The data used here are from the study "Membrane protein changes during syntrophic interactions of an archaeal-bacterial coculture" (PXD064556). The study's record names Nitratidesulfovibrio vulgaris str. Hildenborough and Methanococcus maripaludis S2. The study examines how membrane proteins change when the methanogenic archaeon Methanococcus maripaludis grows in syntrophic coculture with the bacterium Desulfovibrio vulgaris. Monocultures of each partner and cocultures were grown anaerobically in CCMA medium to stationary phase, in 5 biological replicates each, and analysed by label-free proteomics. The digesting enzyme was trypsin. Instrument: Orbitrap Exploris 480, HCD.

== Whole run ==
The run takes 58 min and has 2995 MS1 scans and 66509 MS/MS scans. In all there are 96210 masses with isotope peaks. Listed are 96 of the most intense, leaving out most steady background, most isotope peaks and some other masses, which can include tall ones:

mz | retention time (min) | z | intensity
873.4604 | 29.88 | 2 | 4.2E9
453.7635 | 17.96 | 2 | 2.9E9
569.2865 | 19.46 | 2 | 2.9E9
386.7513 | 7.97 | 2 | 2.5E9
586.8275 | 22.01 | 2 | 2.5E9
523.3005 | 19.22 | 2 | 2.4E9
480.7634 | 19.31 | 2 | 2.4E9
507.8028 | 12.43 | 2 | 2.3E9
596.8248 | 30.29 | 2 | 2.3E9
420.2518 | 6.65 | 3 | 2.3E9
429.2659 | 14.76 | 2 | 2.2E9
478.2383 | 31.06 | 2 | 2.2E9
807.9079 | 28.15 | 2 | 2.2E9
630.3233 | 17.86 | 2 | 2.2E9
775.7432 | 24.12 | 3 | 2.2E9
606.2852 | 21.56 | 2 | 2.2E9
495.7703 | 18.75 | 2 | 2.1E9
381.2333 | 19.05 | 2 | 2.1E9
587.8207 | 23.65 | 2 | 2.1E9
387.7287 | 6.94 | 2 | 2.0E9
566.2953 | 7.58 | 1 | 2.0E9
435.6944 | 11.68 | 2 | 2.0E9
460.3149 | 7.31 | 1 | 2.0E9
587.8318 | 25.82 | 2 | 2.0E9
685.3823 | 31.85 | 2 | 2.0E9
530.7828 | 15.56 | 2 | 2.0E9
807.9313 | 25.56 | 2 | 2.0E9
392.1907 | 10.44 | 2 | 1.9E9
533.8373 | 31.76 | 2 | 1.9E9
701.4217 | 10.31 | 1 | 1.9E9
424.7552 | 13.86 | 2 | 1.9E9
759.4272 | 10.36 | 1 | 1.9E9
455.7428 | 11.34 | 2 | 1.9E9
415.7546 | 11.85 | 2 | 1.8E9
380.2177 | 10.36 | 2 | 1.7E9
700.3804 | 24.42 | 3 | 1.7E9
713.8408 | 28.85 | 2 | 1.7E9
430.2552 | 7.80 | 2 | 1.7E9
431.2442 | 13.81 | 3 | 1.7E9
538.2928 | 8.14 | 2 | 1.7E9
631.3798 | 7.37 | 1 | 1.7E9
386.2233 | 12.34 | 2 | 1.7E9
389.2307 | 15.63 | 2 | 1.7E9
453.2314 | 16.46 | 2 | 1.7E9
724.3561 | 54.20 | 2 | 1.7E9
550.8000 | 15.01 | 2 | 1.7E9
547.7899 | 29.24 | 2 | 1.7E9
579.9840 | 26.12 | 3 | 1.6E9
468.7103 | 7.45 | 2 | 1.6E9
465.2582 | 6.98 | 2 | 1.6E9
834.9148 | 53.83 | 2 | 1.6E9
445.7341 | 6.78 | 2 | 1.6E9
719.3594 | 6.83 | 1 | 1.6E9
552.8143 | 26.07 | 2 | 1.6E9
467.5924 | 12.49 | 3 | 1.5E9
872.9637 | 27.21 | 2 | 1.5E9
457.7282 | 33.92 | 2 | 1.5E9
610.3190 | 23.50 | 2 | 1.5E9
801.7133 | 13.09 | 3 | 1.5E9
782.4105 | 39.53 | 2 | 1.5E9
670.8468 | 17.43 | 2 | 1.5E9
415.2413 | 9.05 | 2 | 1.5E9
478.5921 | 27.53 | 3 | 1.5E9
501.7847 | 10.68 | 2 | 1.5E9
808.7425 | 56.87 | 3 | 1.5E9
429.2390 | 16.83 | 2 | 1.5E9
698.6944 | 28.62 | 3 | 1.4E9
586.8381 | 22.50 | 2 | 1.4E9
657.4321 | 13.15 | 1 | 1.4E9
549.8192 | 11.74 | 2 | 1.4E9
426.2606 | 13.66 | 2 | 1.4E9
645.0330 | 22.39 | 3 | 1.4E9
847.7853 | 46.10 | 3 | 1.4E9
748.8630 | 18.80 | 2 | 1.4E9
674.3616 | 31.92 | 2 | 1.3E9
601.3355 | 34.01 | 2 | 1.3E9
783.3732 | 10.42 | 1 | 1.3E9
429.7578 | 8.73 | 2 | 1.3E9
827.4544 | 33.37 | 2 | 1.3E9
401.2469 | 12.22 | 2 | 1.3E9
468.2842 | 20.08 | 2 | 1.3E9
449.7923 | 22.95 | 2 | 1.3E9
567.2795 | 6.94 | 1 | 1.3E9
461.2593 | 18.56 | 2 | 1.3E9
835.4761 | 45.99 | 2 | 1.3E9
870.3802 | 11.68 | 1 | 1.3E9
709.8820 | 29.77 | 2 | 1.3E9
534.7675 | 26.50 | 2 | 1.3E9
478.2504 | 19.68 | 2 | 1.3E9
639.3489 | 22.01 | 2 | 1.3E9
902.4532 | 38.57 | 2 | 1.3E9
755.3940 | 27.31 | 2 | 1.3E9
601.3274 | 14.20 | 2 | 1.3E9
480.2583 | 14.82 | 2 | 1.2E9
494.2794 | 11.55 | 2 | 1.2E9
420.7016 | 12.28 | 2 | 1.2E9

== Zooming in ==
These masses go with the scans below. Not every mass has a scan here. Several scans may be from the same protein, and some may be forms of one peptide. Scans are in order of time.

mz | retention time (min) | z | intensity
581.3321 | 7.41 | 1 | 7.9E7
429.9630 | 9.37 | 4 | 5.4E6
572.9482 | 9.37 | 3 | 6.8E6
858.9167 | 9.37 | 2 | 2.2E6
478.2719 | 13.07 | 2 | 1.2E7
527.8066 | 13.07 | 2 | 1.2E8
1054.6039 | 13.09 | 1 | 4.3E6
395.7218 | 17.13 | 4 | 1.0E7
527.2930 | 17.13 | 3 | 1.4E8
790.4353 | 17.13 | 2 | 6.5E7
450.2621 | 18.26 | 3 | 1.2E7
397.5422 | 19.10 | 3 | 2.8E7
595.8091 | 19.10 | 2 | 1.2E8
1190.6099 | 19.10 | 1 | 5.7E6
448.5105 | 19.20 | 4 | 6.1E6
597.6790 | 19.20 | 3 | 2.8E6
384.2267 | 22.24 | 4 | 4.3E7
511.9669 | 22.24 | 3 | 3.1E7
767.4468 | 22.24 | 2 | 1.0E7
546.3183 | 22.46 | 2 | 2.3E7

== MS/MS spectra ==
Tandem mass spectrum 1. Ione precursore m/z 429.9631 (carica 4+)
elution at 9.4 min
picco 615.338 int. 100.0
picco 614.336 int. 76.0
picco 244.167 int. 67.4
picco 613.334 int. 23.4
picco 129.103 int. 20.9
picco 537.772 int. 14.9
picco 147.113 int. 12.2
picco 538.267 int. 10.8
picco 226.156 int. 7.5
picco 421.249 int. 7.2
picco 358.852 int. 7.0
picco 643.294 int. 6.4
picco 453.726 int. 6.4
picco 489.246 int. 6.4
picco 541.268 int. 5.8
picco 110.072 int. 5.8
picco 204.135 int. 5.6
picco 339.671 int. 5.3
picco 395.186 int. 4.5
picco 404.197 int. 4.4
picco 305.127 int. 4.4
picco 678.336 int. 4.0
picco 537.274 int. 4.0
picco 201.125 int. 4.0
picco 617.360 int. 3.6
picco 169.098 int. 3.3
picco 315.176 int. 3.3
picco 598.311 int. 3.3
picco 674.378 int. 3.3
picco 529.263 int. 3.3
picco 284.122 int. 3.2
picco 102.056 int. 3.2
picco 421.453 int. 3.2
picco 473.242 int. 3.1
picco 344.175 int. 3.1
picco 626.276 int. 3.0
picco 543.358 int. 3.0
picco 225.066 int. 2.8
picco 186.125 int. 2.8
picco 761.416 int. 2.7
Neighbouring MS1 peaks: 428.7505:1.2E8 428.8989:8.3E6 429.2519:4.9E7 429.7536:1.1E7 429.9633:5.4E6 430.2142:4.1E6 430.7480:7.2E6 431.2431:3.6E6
Leading candidate: NWRGEPAVEHAHEGK (near certain)
Protein: Nitrogen fixation protein NifU (DVU_0665, Q72EB3, Nitratidesulfovibrio vulgaris)
Ions assigned:
  147.113 y_1
  204.135 y_2
  541.268 y_5
  678.336 y_6
  339.671 y_6 2+
  404.197 y_7 2+
  453.726 y_8 2+
  489.246 y_9 2+
  537.772 y_10 2+
  358.852 y_10 3+
  643.294 b_5
  129.103 y_1-H2O
  186.125 y_2-H2O
  395.186 y_7-H2O 2+
  529.263 y_10-NH3 2+
  626.276 b_5-NH3
  102.056 immonium E
  110.072 immonium H

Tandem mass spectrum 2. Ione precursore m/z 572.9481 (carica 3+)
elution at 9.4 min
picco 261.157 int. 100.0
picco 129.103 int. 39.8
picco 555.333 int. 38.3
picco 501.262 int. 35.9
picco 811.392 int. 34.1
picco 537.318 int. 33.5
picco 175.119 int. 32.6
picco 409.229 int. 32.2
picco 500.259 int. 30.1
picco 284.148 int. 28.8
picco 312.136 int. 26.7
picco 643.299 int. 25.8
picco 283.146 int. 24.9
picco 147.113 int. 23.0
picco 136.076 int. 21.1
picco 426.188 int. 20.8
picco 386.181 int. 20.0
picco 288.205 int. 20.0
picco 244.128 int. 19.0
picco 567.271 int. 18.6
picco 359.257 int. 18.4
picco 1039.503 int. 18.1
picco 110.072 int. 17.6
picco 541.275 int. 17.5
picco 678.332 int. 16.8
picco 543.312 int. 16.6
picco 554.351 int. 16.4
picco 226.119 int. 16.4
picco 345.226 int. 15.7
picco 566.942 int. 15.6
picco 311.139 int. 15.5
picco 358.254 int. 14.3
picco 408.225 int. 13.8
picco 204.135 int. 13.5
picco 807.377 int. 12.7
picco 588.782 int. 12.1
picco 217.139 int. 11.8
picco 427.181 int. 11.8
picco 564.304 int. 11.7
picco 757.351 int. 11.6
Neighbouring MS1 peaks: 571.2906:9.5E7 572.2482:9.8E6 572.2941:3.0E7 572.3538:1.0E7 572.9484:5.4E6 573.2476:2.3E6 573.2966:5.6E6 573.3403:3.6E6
The same neutral mass as scan 1, in a different charge state and at about the same time. Recurring here: that scan's b_5, y_1, y_2, y_5 and y_6.
Leading candidate: NWRGEPAVEHAHEGK (near certain)
Protein: Nitrogen fixation protein NifU (DVU_0665, Q72EB3, Nitratidesulfovibrio vulgaris)
Ions assigned:
  147.113 y_1
  204.135 y_2
  541.275 y_5
  678.332 y_6
  807.377 y_7
  643.299 b_5
  811.392 b_7
  1039.503 b_9
  588.782 b_10 2+
  757.351 b_13 2+
  129.103 y_1-H2O
  566.942 prec-H2O 3+
  567.271 prec-NH3 3+
  110.072 immonium H

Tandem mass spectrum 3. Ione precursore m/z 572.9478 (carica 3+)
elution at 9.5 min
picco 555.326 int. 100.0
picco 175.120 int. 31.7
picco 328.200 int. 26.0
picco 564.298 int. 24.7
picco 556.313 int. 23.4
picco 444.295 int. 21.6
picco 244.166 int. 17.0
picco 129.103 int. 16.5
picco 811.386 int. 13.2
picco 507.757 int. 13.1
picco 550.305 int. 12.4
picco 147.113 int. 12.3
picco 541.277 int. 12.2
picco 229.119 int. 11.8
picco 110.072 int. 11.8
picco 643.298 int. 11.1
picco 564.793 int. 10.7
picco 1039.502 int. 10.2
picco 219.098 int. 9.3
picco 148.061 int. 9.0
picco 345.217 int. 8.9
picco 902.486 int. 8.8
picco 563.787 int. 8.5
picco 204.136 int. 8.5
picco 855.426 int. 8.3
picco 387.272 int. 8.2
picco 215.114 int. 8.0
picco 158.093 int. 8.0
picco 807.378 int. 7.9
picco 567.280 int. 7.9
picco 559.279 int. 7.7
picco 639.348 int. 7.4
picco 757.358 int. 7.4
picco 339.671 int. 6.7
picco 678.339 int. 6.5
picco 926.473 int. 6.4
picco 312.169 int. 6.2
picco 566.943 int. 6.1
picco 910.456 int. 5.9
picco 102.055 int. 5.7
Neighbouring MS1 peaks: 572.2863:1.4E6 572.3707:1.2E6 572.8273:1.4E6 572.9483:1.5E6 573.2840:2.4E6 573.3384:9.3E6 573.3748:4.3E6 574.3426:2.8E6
The same precursor as scan 2 and at about the same time. The peaks in common include scan 2's b_7, b_9, b_13 2+, y_1, y_2, y_5, y_6 and y_7.
Leading candidate: NWRGEPAVEHAHEGK (near certain)
Protein: Nitrogen fixation protein NifU (DVU_0665, Q72EB3, Nitratidesulfovibrio vulgaris)
Ions assigned:
  147.113 y_1
  204.136 y_2
  541.277 y_5
  678.339 y_6
  339.671 y_6 2+
  807.378 y_7
  229.119 b_3 2+
  643.298 b_5
  811.386 b_7
  910.456 b_8
  1039.502 b_9
  757.358 b_13 2+
  129.103 y_1-H2O
  566.943 prec-H2O 3+
  567.280 prec-NH3 3+
  102.055 immonium E
  110.072 immonium H

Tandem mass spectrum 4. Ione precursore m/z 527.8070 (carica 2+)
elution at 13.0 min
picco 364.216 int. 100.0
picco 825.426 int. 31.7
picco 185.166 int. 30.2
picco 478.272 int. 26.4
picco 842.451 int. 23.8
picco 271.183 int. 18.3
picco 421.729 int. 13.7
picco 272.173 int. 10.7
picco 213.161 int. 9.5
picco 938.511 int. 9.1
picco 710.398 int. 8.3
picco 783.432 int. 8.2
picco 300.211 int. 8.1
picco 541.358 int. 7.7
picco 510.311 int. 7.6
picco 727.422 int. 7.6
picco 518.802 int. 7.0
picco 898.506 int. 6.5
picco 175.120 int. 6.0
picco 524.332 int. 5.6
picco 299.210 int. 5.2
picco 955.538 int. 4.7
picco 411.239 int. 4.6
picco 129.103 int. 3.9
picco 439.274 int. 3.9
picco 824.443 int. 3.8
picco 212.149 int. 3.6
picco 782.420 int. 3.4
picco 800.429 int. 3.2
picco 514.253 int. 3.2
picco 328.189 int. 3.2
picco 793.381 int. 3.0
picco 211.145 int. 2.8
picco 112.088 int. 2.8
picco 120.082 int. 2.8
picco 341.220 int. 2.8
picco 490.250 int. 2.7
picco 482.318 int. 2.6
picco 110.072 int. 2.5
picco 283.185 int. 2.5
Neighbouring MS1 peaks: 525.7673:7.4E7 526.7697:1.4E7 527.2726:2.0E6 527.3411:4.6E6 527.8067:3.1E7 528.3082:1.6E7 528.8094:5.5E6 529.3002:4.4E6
Leading candidate: VLDGEIRPR (near certain)
Protein: Nitrogen fixation protein NifU (DVU_0665, Q72EB3, Nitratidesulfovibrio vulgaris)
Ions assigned:
  175.120 y_1
  272.173 y_2
  541.358 y_4
  271.183 y_4 2+
  727.422 y_6
  364.216 y_6 2+
  842.451 y_7
  421.729 y_7 2+
  955.538 y_8
  478.272 y_8 2+
  213.161 b_2
  328.189 b_3
  514.253 b_5
  783.432 b_7
  524.332 y_4-NH3
  710.398 y_6-NH3
  824.443 y_7-H2O
  825.426 y_7-NH3
  938.511 y_8-NH3
  185.166 a_2
  518.802 prec-H2O 2+
  112.088 immonium R-NH3

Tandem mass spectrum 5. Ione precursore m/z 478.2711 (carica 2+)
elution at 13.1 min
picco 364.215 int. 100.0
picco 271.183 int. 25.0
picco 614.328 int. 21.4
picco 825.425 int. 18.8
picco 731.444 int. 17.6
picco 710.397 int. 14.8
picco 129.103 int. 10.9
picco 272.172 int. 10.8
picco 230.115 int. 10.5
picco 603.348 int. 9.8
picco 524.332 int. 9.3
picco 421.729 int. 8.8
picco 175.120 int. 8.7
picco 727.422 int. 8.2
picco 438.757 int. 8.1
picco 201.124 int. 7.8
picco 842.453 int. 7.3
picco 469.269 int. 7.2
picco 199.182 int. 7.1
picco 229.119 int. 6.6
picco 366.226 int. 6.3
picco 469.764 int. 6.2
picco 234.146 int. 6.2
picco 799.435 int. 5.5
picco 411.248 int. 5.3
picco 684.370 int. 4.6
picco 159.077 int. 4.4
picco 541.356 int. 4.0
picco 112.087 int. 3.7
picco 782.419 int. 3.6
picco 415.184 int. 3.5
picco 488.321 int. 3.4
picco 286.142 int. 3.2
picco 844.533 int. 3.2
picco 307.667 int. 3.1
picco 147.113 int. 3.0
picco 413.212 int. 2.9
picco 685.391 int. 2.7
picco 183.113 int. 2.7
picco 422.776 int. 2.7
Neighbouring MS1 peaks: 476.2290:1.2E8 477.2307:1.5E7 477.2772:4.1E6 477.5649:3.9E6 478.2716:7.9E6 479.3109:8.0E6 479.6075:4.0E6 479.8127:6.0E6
Against scan 4, the neutral mass is about 99.07 Da lighter. The two peak together, so the shorter may have broken off the longer in the ion source. Shared peaks include scan 4's y_1, y_2, y_4, y_4 2+, y_6, y_6 2+, y_7 and y_7 2+. Shifted by that mass: that scan's b_3 to 229.119 (b_2 here), b_5 to 415.184 (b_4 here), b_7 to 684.370 (b_6 here).
Leading candidate: LDGEIRPR (near certain)
Protein: Nitrogen fixation protein NifU (DVU_0665, Q72EB3, Nitratidesulfovibrio vulgaris)
Ions assigned:
  175.120 y_1
  272.172 y_2
  541.356 y_4
  271.183 y_4 2+
  727.422 y_6
  364.215 y_6 2+
  842.453 y_7
  421.729 y_7 2+
  229.119 b_2
  286.142 b_3
  415.184 b_4
  684.370 b_6
  411.248 y_3-NH3
  524.332 y_4-NH3
  710.397 y_6-NH3
  825.425 y_7-NH3
  413.212 y_7-NH3 2+
  201.124 a_2
  469.269 prec-H2O 2+
  112.087 immonium R-NH3

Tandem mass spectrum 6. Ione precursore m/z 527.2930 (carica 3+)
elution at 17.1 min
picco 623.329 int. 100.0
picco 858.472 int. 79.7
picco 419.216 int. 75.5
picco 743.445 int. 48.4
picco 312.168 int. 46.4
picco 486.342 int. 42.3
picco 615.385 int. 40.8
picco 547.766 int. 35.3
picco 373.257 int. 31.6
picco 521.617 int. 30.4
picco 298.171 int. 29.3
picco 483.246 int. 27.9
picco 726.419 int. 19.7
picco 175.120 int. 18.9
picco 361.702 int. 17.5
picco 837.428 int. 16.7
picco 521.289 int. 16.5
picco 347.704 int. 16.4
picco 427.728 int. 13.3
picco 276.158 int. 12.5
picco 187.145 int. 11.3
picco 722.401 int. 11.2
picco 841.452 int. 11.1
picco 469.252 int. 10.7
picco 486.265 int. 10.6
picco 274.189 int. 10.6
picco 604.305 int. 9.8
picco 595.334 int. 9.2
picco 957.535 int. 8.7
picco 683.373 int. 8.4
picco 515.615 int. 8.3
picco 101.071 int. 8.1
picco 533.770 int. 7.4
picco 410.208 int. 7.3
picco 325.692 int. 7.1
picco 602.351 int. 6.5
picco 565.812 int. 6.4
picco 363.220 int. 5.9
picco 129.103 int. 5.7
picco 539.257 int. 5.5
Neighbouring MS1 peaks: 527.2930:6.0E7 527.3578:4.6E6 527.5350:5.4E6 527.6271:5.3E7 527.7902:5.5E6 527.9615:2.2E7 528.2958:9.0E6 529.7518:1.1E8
Leading candidate: TLRDHVDQEIVVR (near certain)
Protein: Nitrogen fixation protein NifU (DVU_0665, Q72EB3, Nitratidesulfovibrio vulgaris)
Ions assigned:
  175.120 y_1
  274.189 y_2
  373.257 y_3
  486.342 y_4
  615.385 y_5
  743.445 y_6
  858.472 y_7
  957.535 y_8
  683.373 y_11 2+
  486.265 b_4
  623.329 b_5
  312.168 b_5 2+
  722.401 b_6
  361.702 b_6 2+
  837.428 b_7
  419.216 b_7 2+
  483.246 b_8 2+
  547.766 b_9 2+
  604.305 b_10 2+
  726.419 y_6-NH3
  363.220 y_6-H2O 2+
  841.452 y_7-NH3
  410.208 b_7-H2O 2+
  539.257 b_9-NH3 2+
  187.145 a_2
  595.334 a_5
  521.289 prec-H2O 3+
  521.617 prec-NH3 3+
  101.071 immonium Q

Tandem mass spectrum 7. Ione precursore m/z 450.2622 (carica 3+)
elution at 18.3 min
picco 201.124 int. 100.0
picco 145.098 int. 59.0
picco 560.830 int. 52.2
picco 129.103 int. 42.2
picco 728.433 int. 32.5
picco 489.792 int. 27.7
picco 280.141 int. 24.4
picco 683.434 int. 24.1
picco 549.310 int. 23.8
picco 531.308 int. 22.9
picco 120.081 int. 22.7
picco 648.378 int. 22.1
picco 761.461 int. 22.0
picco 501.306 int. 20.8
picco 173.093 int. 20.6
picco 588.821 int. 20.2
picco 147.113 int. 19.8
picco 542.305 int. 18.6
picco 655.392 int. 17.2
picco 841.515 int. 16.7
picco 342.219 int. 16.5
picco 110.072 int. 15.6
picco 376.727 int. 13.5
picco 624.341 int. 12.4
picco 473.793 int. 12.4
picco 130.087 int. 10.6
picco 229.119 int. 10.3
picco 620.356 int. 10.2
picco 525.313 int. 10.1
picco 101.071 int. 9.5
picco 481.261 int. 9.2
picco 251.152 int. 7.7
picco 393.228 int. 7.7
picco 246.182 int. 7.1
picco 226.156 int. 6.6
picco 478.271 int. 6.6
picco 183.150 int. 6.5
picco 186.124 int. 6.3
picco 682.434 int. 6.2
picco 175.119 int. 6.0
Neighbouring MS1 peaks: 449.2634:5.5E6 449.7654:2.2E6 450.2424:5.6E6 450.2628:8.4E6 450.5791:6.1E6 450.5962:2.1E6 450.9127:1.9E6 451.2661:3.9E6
Leading candidate: DIAAHLGGLPKEK (near certain)
Protein: Nitrogen fixation protein NifU (DVU_0665, Q72EB3, Nitratidesulfovibrio vulgaris)
Ions assigned:
  147.113 y_1
  501.306 y_4
  251.152 y_4 2+
  728.433 y_7
  841.515 y_8
  489.792 y_9 2+
  525.313 y_10 2+
  560.830 y_11 2+
  229.119 b_2
  129.103 y_1-H2O
  130.087 y_1-NH3
  201.124 a_2
  226.156 internal PK
  280.141 internal AAH
  393.228 internal IAAH
  110.072 immonium H
Probable second peptide in the scan: TADDGKLVAMTVK, charge 3, m/z 450.24; its peaks: b_2 173.093, y_2 246.182, y_4 478.271, y_5 549.310, y_6 648.378, y_7 761.461

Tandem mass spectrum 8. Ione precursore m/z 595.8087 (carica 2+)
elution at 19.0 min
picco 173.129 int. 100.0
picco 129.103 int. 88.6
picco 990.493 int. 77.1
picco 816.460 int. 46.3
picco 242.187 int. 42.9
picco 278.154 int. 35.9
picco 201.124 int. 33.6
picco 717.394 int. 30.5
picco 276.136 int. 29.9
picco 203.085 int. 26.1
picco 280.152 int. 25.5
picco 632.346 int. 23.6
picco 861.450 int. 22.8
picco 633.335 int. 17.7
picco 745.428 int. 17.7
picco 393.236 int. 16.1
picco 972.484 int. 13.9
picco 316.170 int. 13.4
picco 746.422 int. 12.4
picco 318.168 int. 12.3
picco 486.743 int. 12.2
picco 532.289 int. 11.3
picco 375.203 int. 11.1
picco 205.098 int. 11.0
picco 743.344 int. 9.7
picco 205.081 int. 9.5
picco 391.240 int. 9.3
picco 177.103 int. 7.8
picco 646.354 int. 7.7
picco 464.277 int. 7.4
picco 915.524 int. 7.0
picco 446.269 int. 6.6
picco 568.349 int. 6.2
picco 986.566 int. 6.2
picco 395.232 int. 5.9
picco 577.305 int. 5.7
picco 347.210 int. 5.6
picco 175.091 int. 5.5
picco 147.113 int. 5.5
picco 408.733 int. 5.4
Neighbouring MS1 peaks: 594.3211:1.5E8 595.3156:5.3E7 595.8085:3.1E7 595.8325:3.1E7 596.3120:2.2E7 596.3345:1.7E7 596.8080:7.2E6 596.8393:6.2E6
Leading candidate: TVEDITHFTK (near certain)
Protein: Nitrogen fixation protein NifU (DVU_0665, Q72EB3, Nitratidesulfovibrio vulgaris)
Ions assigned:
  147.113 y_1
  395.232 y_3
  532.289 y_4
  633.335 y_5
  746.422 y_6
  861.450 y_7
  990.493 y_8
  201.124 b_2
  129.103 y_1-H2O
  972.484 y_8-H2O
  486.743 y_8-H2O 2+
  173.129 a_2

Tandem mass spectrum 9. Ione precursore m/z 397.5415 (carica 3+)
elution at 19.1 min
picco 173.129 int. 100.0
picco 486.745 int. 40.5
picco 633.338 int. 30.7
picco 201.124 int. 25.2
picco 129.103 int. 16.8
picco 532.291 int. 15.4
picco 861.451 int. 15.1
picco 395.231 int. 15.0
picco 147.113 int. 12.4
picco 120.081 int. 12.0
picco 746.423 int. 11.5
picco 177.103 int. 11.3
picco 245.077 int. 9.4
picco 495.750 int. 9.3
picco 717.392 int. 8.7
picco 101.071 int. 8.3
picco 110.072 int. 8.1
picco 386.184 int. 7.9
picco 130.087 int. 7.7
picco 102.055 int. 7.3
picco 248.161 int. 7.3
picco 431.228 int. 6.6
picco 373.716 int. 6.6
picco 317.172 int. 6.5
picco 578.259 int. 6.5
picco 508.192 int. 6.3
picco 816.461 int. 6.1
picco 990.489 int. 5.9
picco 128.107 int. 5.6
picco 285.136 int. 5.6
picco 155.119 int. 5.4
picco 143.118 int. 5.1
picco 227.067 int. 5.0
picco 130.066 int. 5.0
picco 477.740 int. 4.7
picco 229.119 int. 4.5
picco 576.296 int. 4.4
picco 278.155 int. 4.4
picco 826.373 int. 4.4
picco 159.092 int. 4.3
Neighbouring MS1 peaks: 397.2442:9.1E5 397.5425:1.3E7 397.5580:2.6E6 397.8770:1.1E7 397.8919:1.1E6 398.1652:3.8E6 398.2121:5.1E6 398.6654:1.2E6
Same neutral mass as scan 8, in a different charge state and at about the same time. The peaks in common include that scan's b_2, y_1, y_3, y_4, y_5, y_6, y_7 and y_8.
Leading candidate: TVEDITHFTK (near certain)
Protein: Nitrogen fixation protein NifU (DVU_0665, Q72EB3, Nitratidesulfovibrio vulgaris)
Ions assigned:
  147.113 y_1
  248.161 y_2
  395.231 y_3
  532.291 y_4
  633.338 y_5
  317.172 y_5 2+
  746.423 y_6
  373.716 y_6 2+
  861.451 y_7
  431.228 y_7 2+
  990.489 y_8
  495.750 y_8 2+
  201.124 b_2
  129.103 y_1-H2O
  130.087 y_1-NH3
  486.745 y_8-H2O 2+
  173.129 a_2
  227.067 internal ED-H2O
  229.119 internal VE
  245.077 internal ED
  285.136 internal HF
  386.184 internal THF
  102.055 immonium E
  110.072 immonium H
  120.081 immonium F

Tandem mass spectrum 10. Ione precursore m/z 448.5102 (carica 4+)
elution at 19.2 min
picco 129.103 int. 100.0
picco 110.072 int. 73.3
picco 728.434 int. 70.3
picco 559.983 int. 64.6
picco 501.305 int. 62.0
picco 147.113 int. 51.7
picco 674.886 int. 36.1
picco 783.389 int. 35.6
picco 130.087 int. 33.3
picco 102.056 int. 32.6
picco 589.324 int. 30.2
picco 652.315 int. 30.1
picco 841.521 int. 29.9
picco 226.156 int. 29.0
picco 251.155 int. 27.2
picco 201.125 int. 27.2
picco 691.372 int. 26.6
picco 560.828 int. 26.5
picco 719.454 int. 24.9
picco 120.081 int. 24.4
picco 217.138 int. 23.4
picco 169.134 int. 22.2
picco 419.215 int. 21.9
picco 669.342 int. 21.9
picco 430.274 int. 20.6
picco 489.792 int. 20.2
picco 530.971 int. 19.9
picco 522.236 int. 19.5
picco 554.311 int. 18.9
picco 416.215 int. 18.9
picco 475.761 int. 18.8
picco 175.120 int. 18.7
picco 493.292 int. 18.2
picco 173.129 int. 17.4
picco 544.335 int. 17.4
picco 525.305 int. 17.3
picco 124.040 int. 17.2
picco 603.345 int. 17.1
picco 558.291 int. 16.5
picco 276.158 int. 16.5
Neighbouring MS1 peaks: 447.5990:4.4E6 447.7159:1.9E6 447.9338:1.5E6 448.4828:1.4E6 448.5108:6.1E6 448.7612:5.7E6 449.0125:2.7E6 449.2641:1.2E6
Relative to scan 7, the neutral mass is about 442.25 Da heavier. The peaks in common include that scan's y_1, y_4, y_4 2+, y_7, y_8, y_9 2+, y_10 2+ and y_11 2+.
Leading candidate: ISNKDIAAHLGGLPKEK (near certain)
Protein: Nitrogen fixation protein NifU (DVU_0665, Q72EB3, Nitratidesulfovibrio vulgaris)
Ions assigned:
  147.113 y_1
  276.158 y_2
  501.305 y_4
  251.155 y_4 2+
  728.434 y_7
  841.521 y_8
  489.792 y_9 2+
  525.305 y_10 2+
  560.828 y_11 2+
  674.886 y_13 2+
  530.971 y_15 3+
  559.983 y_16 3+
  201.125 b_2
  558.291 b_5
  475.761 b_9 2+
  589.324 b_12 2+
  129.103 y_1-H2O
  130.087 y_1-NH3
  173.129 a_2
  226.156 internal PK
  102.056 immonium E
  110.072 immonium H

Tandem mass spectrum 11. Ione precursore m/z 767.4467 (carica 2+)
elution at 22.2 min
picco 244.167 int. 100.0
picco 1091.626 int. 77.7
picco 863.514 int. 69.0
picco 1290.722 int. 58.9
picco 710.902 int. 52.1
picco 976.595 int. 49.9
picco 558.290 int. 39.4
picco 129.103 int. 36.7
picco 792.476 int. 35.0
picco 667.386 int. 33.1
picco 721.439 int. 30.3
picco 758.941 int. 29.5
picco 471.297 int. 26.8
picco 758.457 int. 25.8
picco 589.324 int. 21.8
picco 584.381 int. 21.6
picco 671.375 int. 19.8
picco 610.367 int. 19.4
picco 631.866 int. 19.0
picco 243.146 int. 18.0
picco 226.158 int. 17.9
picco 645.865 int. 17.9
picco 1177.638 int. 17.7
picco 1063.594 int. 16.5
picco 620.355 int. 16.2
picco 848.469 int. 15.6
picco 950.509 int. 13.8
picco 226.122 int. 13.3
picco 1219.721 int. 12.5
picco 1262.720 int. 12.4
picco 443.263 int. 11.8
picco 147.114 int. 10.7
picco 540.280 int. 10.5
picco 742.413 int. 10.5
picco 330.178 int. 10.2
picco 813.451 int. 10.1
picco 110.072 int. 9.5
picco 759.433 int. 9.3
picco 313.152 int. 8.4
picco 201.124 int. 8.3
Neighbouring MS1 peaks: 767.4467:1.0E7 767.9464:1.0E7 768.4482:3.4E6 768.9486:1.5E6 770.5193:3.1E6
Against scan 10, the neutral mass is about 257.13 Da lighter. Recurring here: that scan's b_2, b_5, b_12 2+ and y_1. Shifted by that mass: that scan's y_4 to 244.167 (y_2 here), y_7 to 471.297 (y_5 here), y_8 to 584.381 (y_6 here).
Leading candidate: ISNKDIAAHLGGLPK (near certain)
Protein: Nitrogen fixation protein NifU (DVU_0665, Q72EB3, Nitratidesulfovibrio vulgaris)
Ions assigned:
  147.114 y_1
  244.167 y_2
  471.297 y_5
  584.381 y_6
  721.439 y_7
  792.476 y_8
  863.514 y_9
  976.595 y_10
  1091.626 y_11
  1219.721 y_12
  610.367 y_12 2+
  667.386 y_13 2+
  710.902 y_14 2+
  201.124 b_2
  443.263 b_4
  558.290 b_5
  671.375 b_6
  742.413 b_7
  813.451 b_8
  950.509 b_9
  1063.594 b_10
  1177.638 b_12
  589.324 b_12 2+
  1290.722 b_13
  645.865 b_13 2+
  129.103 y_1-H2O
  226.158 y_2-H2O
  540.280 b_5-H2O
  1262.720 a_13
  243.146 internal NK
  330.178 internal SNK
  110.072 immonium H

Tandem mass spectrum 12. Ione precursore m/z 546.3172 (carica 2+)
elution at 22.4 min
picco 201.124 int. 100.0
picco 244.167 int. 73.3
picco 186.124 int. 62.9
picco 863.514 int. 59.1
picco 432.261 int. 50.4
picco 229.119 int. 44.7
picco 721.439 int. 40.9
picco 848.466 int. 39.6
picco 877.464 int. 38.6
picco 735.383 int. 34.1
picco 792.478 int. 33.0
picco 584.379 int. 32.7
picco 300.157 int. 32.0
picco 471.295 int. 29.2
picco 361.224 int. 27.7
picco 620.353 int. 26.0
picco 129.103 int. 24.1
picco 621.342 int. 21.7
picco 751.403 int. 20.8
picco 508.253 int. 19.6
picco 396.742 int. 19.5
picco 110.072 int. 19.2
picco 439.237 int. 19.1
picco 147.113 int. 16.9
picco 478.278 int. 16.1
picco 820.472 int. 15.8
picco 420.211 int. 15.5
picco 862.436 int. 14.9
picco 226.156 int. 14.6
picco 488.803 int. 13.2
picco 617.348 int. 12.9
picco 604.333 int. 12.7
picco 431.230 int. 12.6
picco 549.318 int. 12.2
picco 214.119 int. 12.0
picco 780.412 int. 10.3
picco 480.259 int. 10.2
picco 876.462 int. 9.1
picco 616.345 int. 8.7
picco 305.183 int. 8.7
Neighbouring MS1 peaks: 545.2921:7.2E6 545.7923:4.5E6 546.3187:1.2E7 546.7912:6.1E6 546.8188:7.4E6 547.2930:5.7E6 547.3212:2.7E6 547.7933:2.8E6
Against scan 7, the neutral mass is about 257.14 Da lighter. Recurring here: scan 7's b_2 and y_1. Moved by the same mass, divided by the ion's charge: that scan's y_4 to 244.167 (y_2 here), y_7 to 471.295 (y_5 here), y_8 to 584.379 (y_6 here), y_9 2+ to 361.224 (y_7 2+ here), y_10 2+ to 396.742 (y_8 2+ here).
Leading candidate: DIAAHLGGLPK (near certain)
Protein: Nitrogen fixation protein NifU (DVU_0665, Q72EB3, Nitratidesulfovibrio vulgaris)
Ions assigned:
  147.113 y_1
  244.167 y_2
  471.295 y_5
  584.379 y_6
  721.439 y_7
  361.224 y_7 2+
  792.478 y_8
  396.742 y_8 2+
  863.514 y_9
  432.261 y_9 2+
  488.803 y_10 2+
  229.119 b_2
  300.157 b_3
  508.253 b_5
  621.342 b_6
  735.383 b_8
  848.466 b_9
  129.103 y_1-H2O
  226.156 y_2-H2O
  201.124 a_2
  480.259 a_5
  820.472 a_9
  110.072 immonium H

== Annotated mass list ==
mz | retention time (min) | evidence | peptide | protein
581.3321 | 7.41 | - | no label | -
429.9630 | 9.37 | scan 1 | NWRGEPAVEHAHEGK | Nitrogen fixation protein NifU (Q72EB3)
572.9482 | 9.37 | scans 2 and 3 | NWRGEPAVEHAHEGK | Nitrogen fixation protein NifU (Q72EB3)
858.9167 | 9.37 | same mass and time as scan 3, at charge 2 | NWRGEPAVEHAHEGK | Nitrogen fixation protein NifU (Q72EB3)
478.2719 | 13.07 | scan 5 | LDGEIRPR | Nitrogen fixation protein NifU (Q72EB3)
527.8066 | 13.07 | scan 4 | VLDGEIRPR | Nitrogen fixation protein NifU (Q72EB3)
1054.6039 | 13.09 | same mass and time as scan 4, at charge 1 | VLDGEIRPR | Nitrogen fixation protein NifU (Q72EB3)
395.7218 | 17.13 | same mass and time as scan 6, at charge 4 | TLRDHVDQEIVVR | Nitrogen fixation protein NifU (Q72EB3)
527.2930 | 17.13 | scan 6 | TLRDHVDQEIVVR | Nitrogen fixation protein NifU (Q72EB3)
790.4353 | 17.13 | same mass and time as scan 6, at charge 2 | TLRDHVDQEIVVR | Nitrogen fixation protein NifU (Q72EB3)
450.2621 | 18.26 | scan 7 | DIAAHLGGLPKEK | Nitrogen fixation protein NifU (Q72EB3)
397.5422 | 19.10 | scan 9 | TVEDITHFTK | Nitrogen fixation protein NifU (Q72EB3)
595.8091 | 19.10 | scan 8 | TVEDITHFTK | Nitrogen fixation protein NifU (Q72EB3)
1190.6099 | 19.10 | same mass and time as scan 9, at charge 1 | TVEDITHFTK | Nitrogen fixation protein NifU (Q72EB3)
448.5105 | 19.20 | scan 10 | ISNKDIAAHLGGLPKEK | Nitrogen fixation protein NifU (Q72EB3)
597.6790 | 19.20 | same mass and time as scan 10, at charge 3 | ISNKDIAAHLGGLPKEK | Nitrogen fixation protein NifU (Q72EB3)
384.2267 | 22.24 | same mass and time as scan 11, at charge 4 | ISNKDIAAHLGGLPK | Nitrogen fixation protein NifU (Q72EB3)
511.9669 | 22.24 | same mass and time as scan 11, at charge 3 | ISNKDIAAHLGGLPK | Nitrogen fixation protein NifU (Q72EB3)
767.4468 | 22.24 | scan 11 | ISNKDIAAHLGGLPK | Nitrogen fixation protein NifU (Q72EB3)
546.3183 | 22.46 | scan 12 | DIAAHLGGLPK | Nitrogen fixation protein NifU (Q72EB3)

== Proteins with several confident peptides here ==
- Scans 1, 2, 3, 4, 5, 6, 7, 8, 9, 10, 11 and 12: 9 peptides of Nitrogen fixation protein NifU (DVU_0665, Q72EB3, Nitratidesulfovibrio vulgaris). These scans cover residues 86-102, 119-133, 157-166, 214-222 and 265-277 of its 281 residues.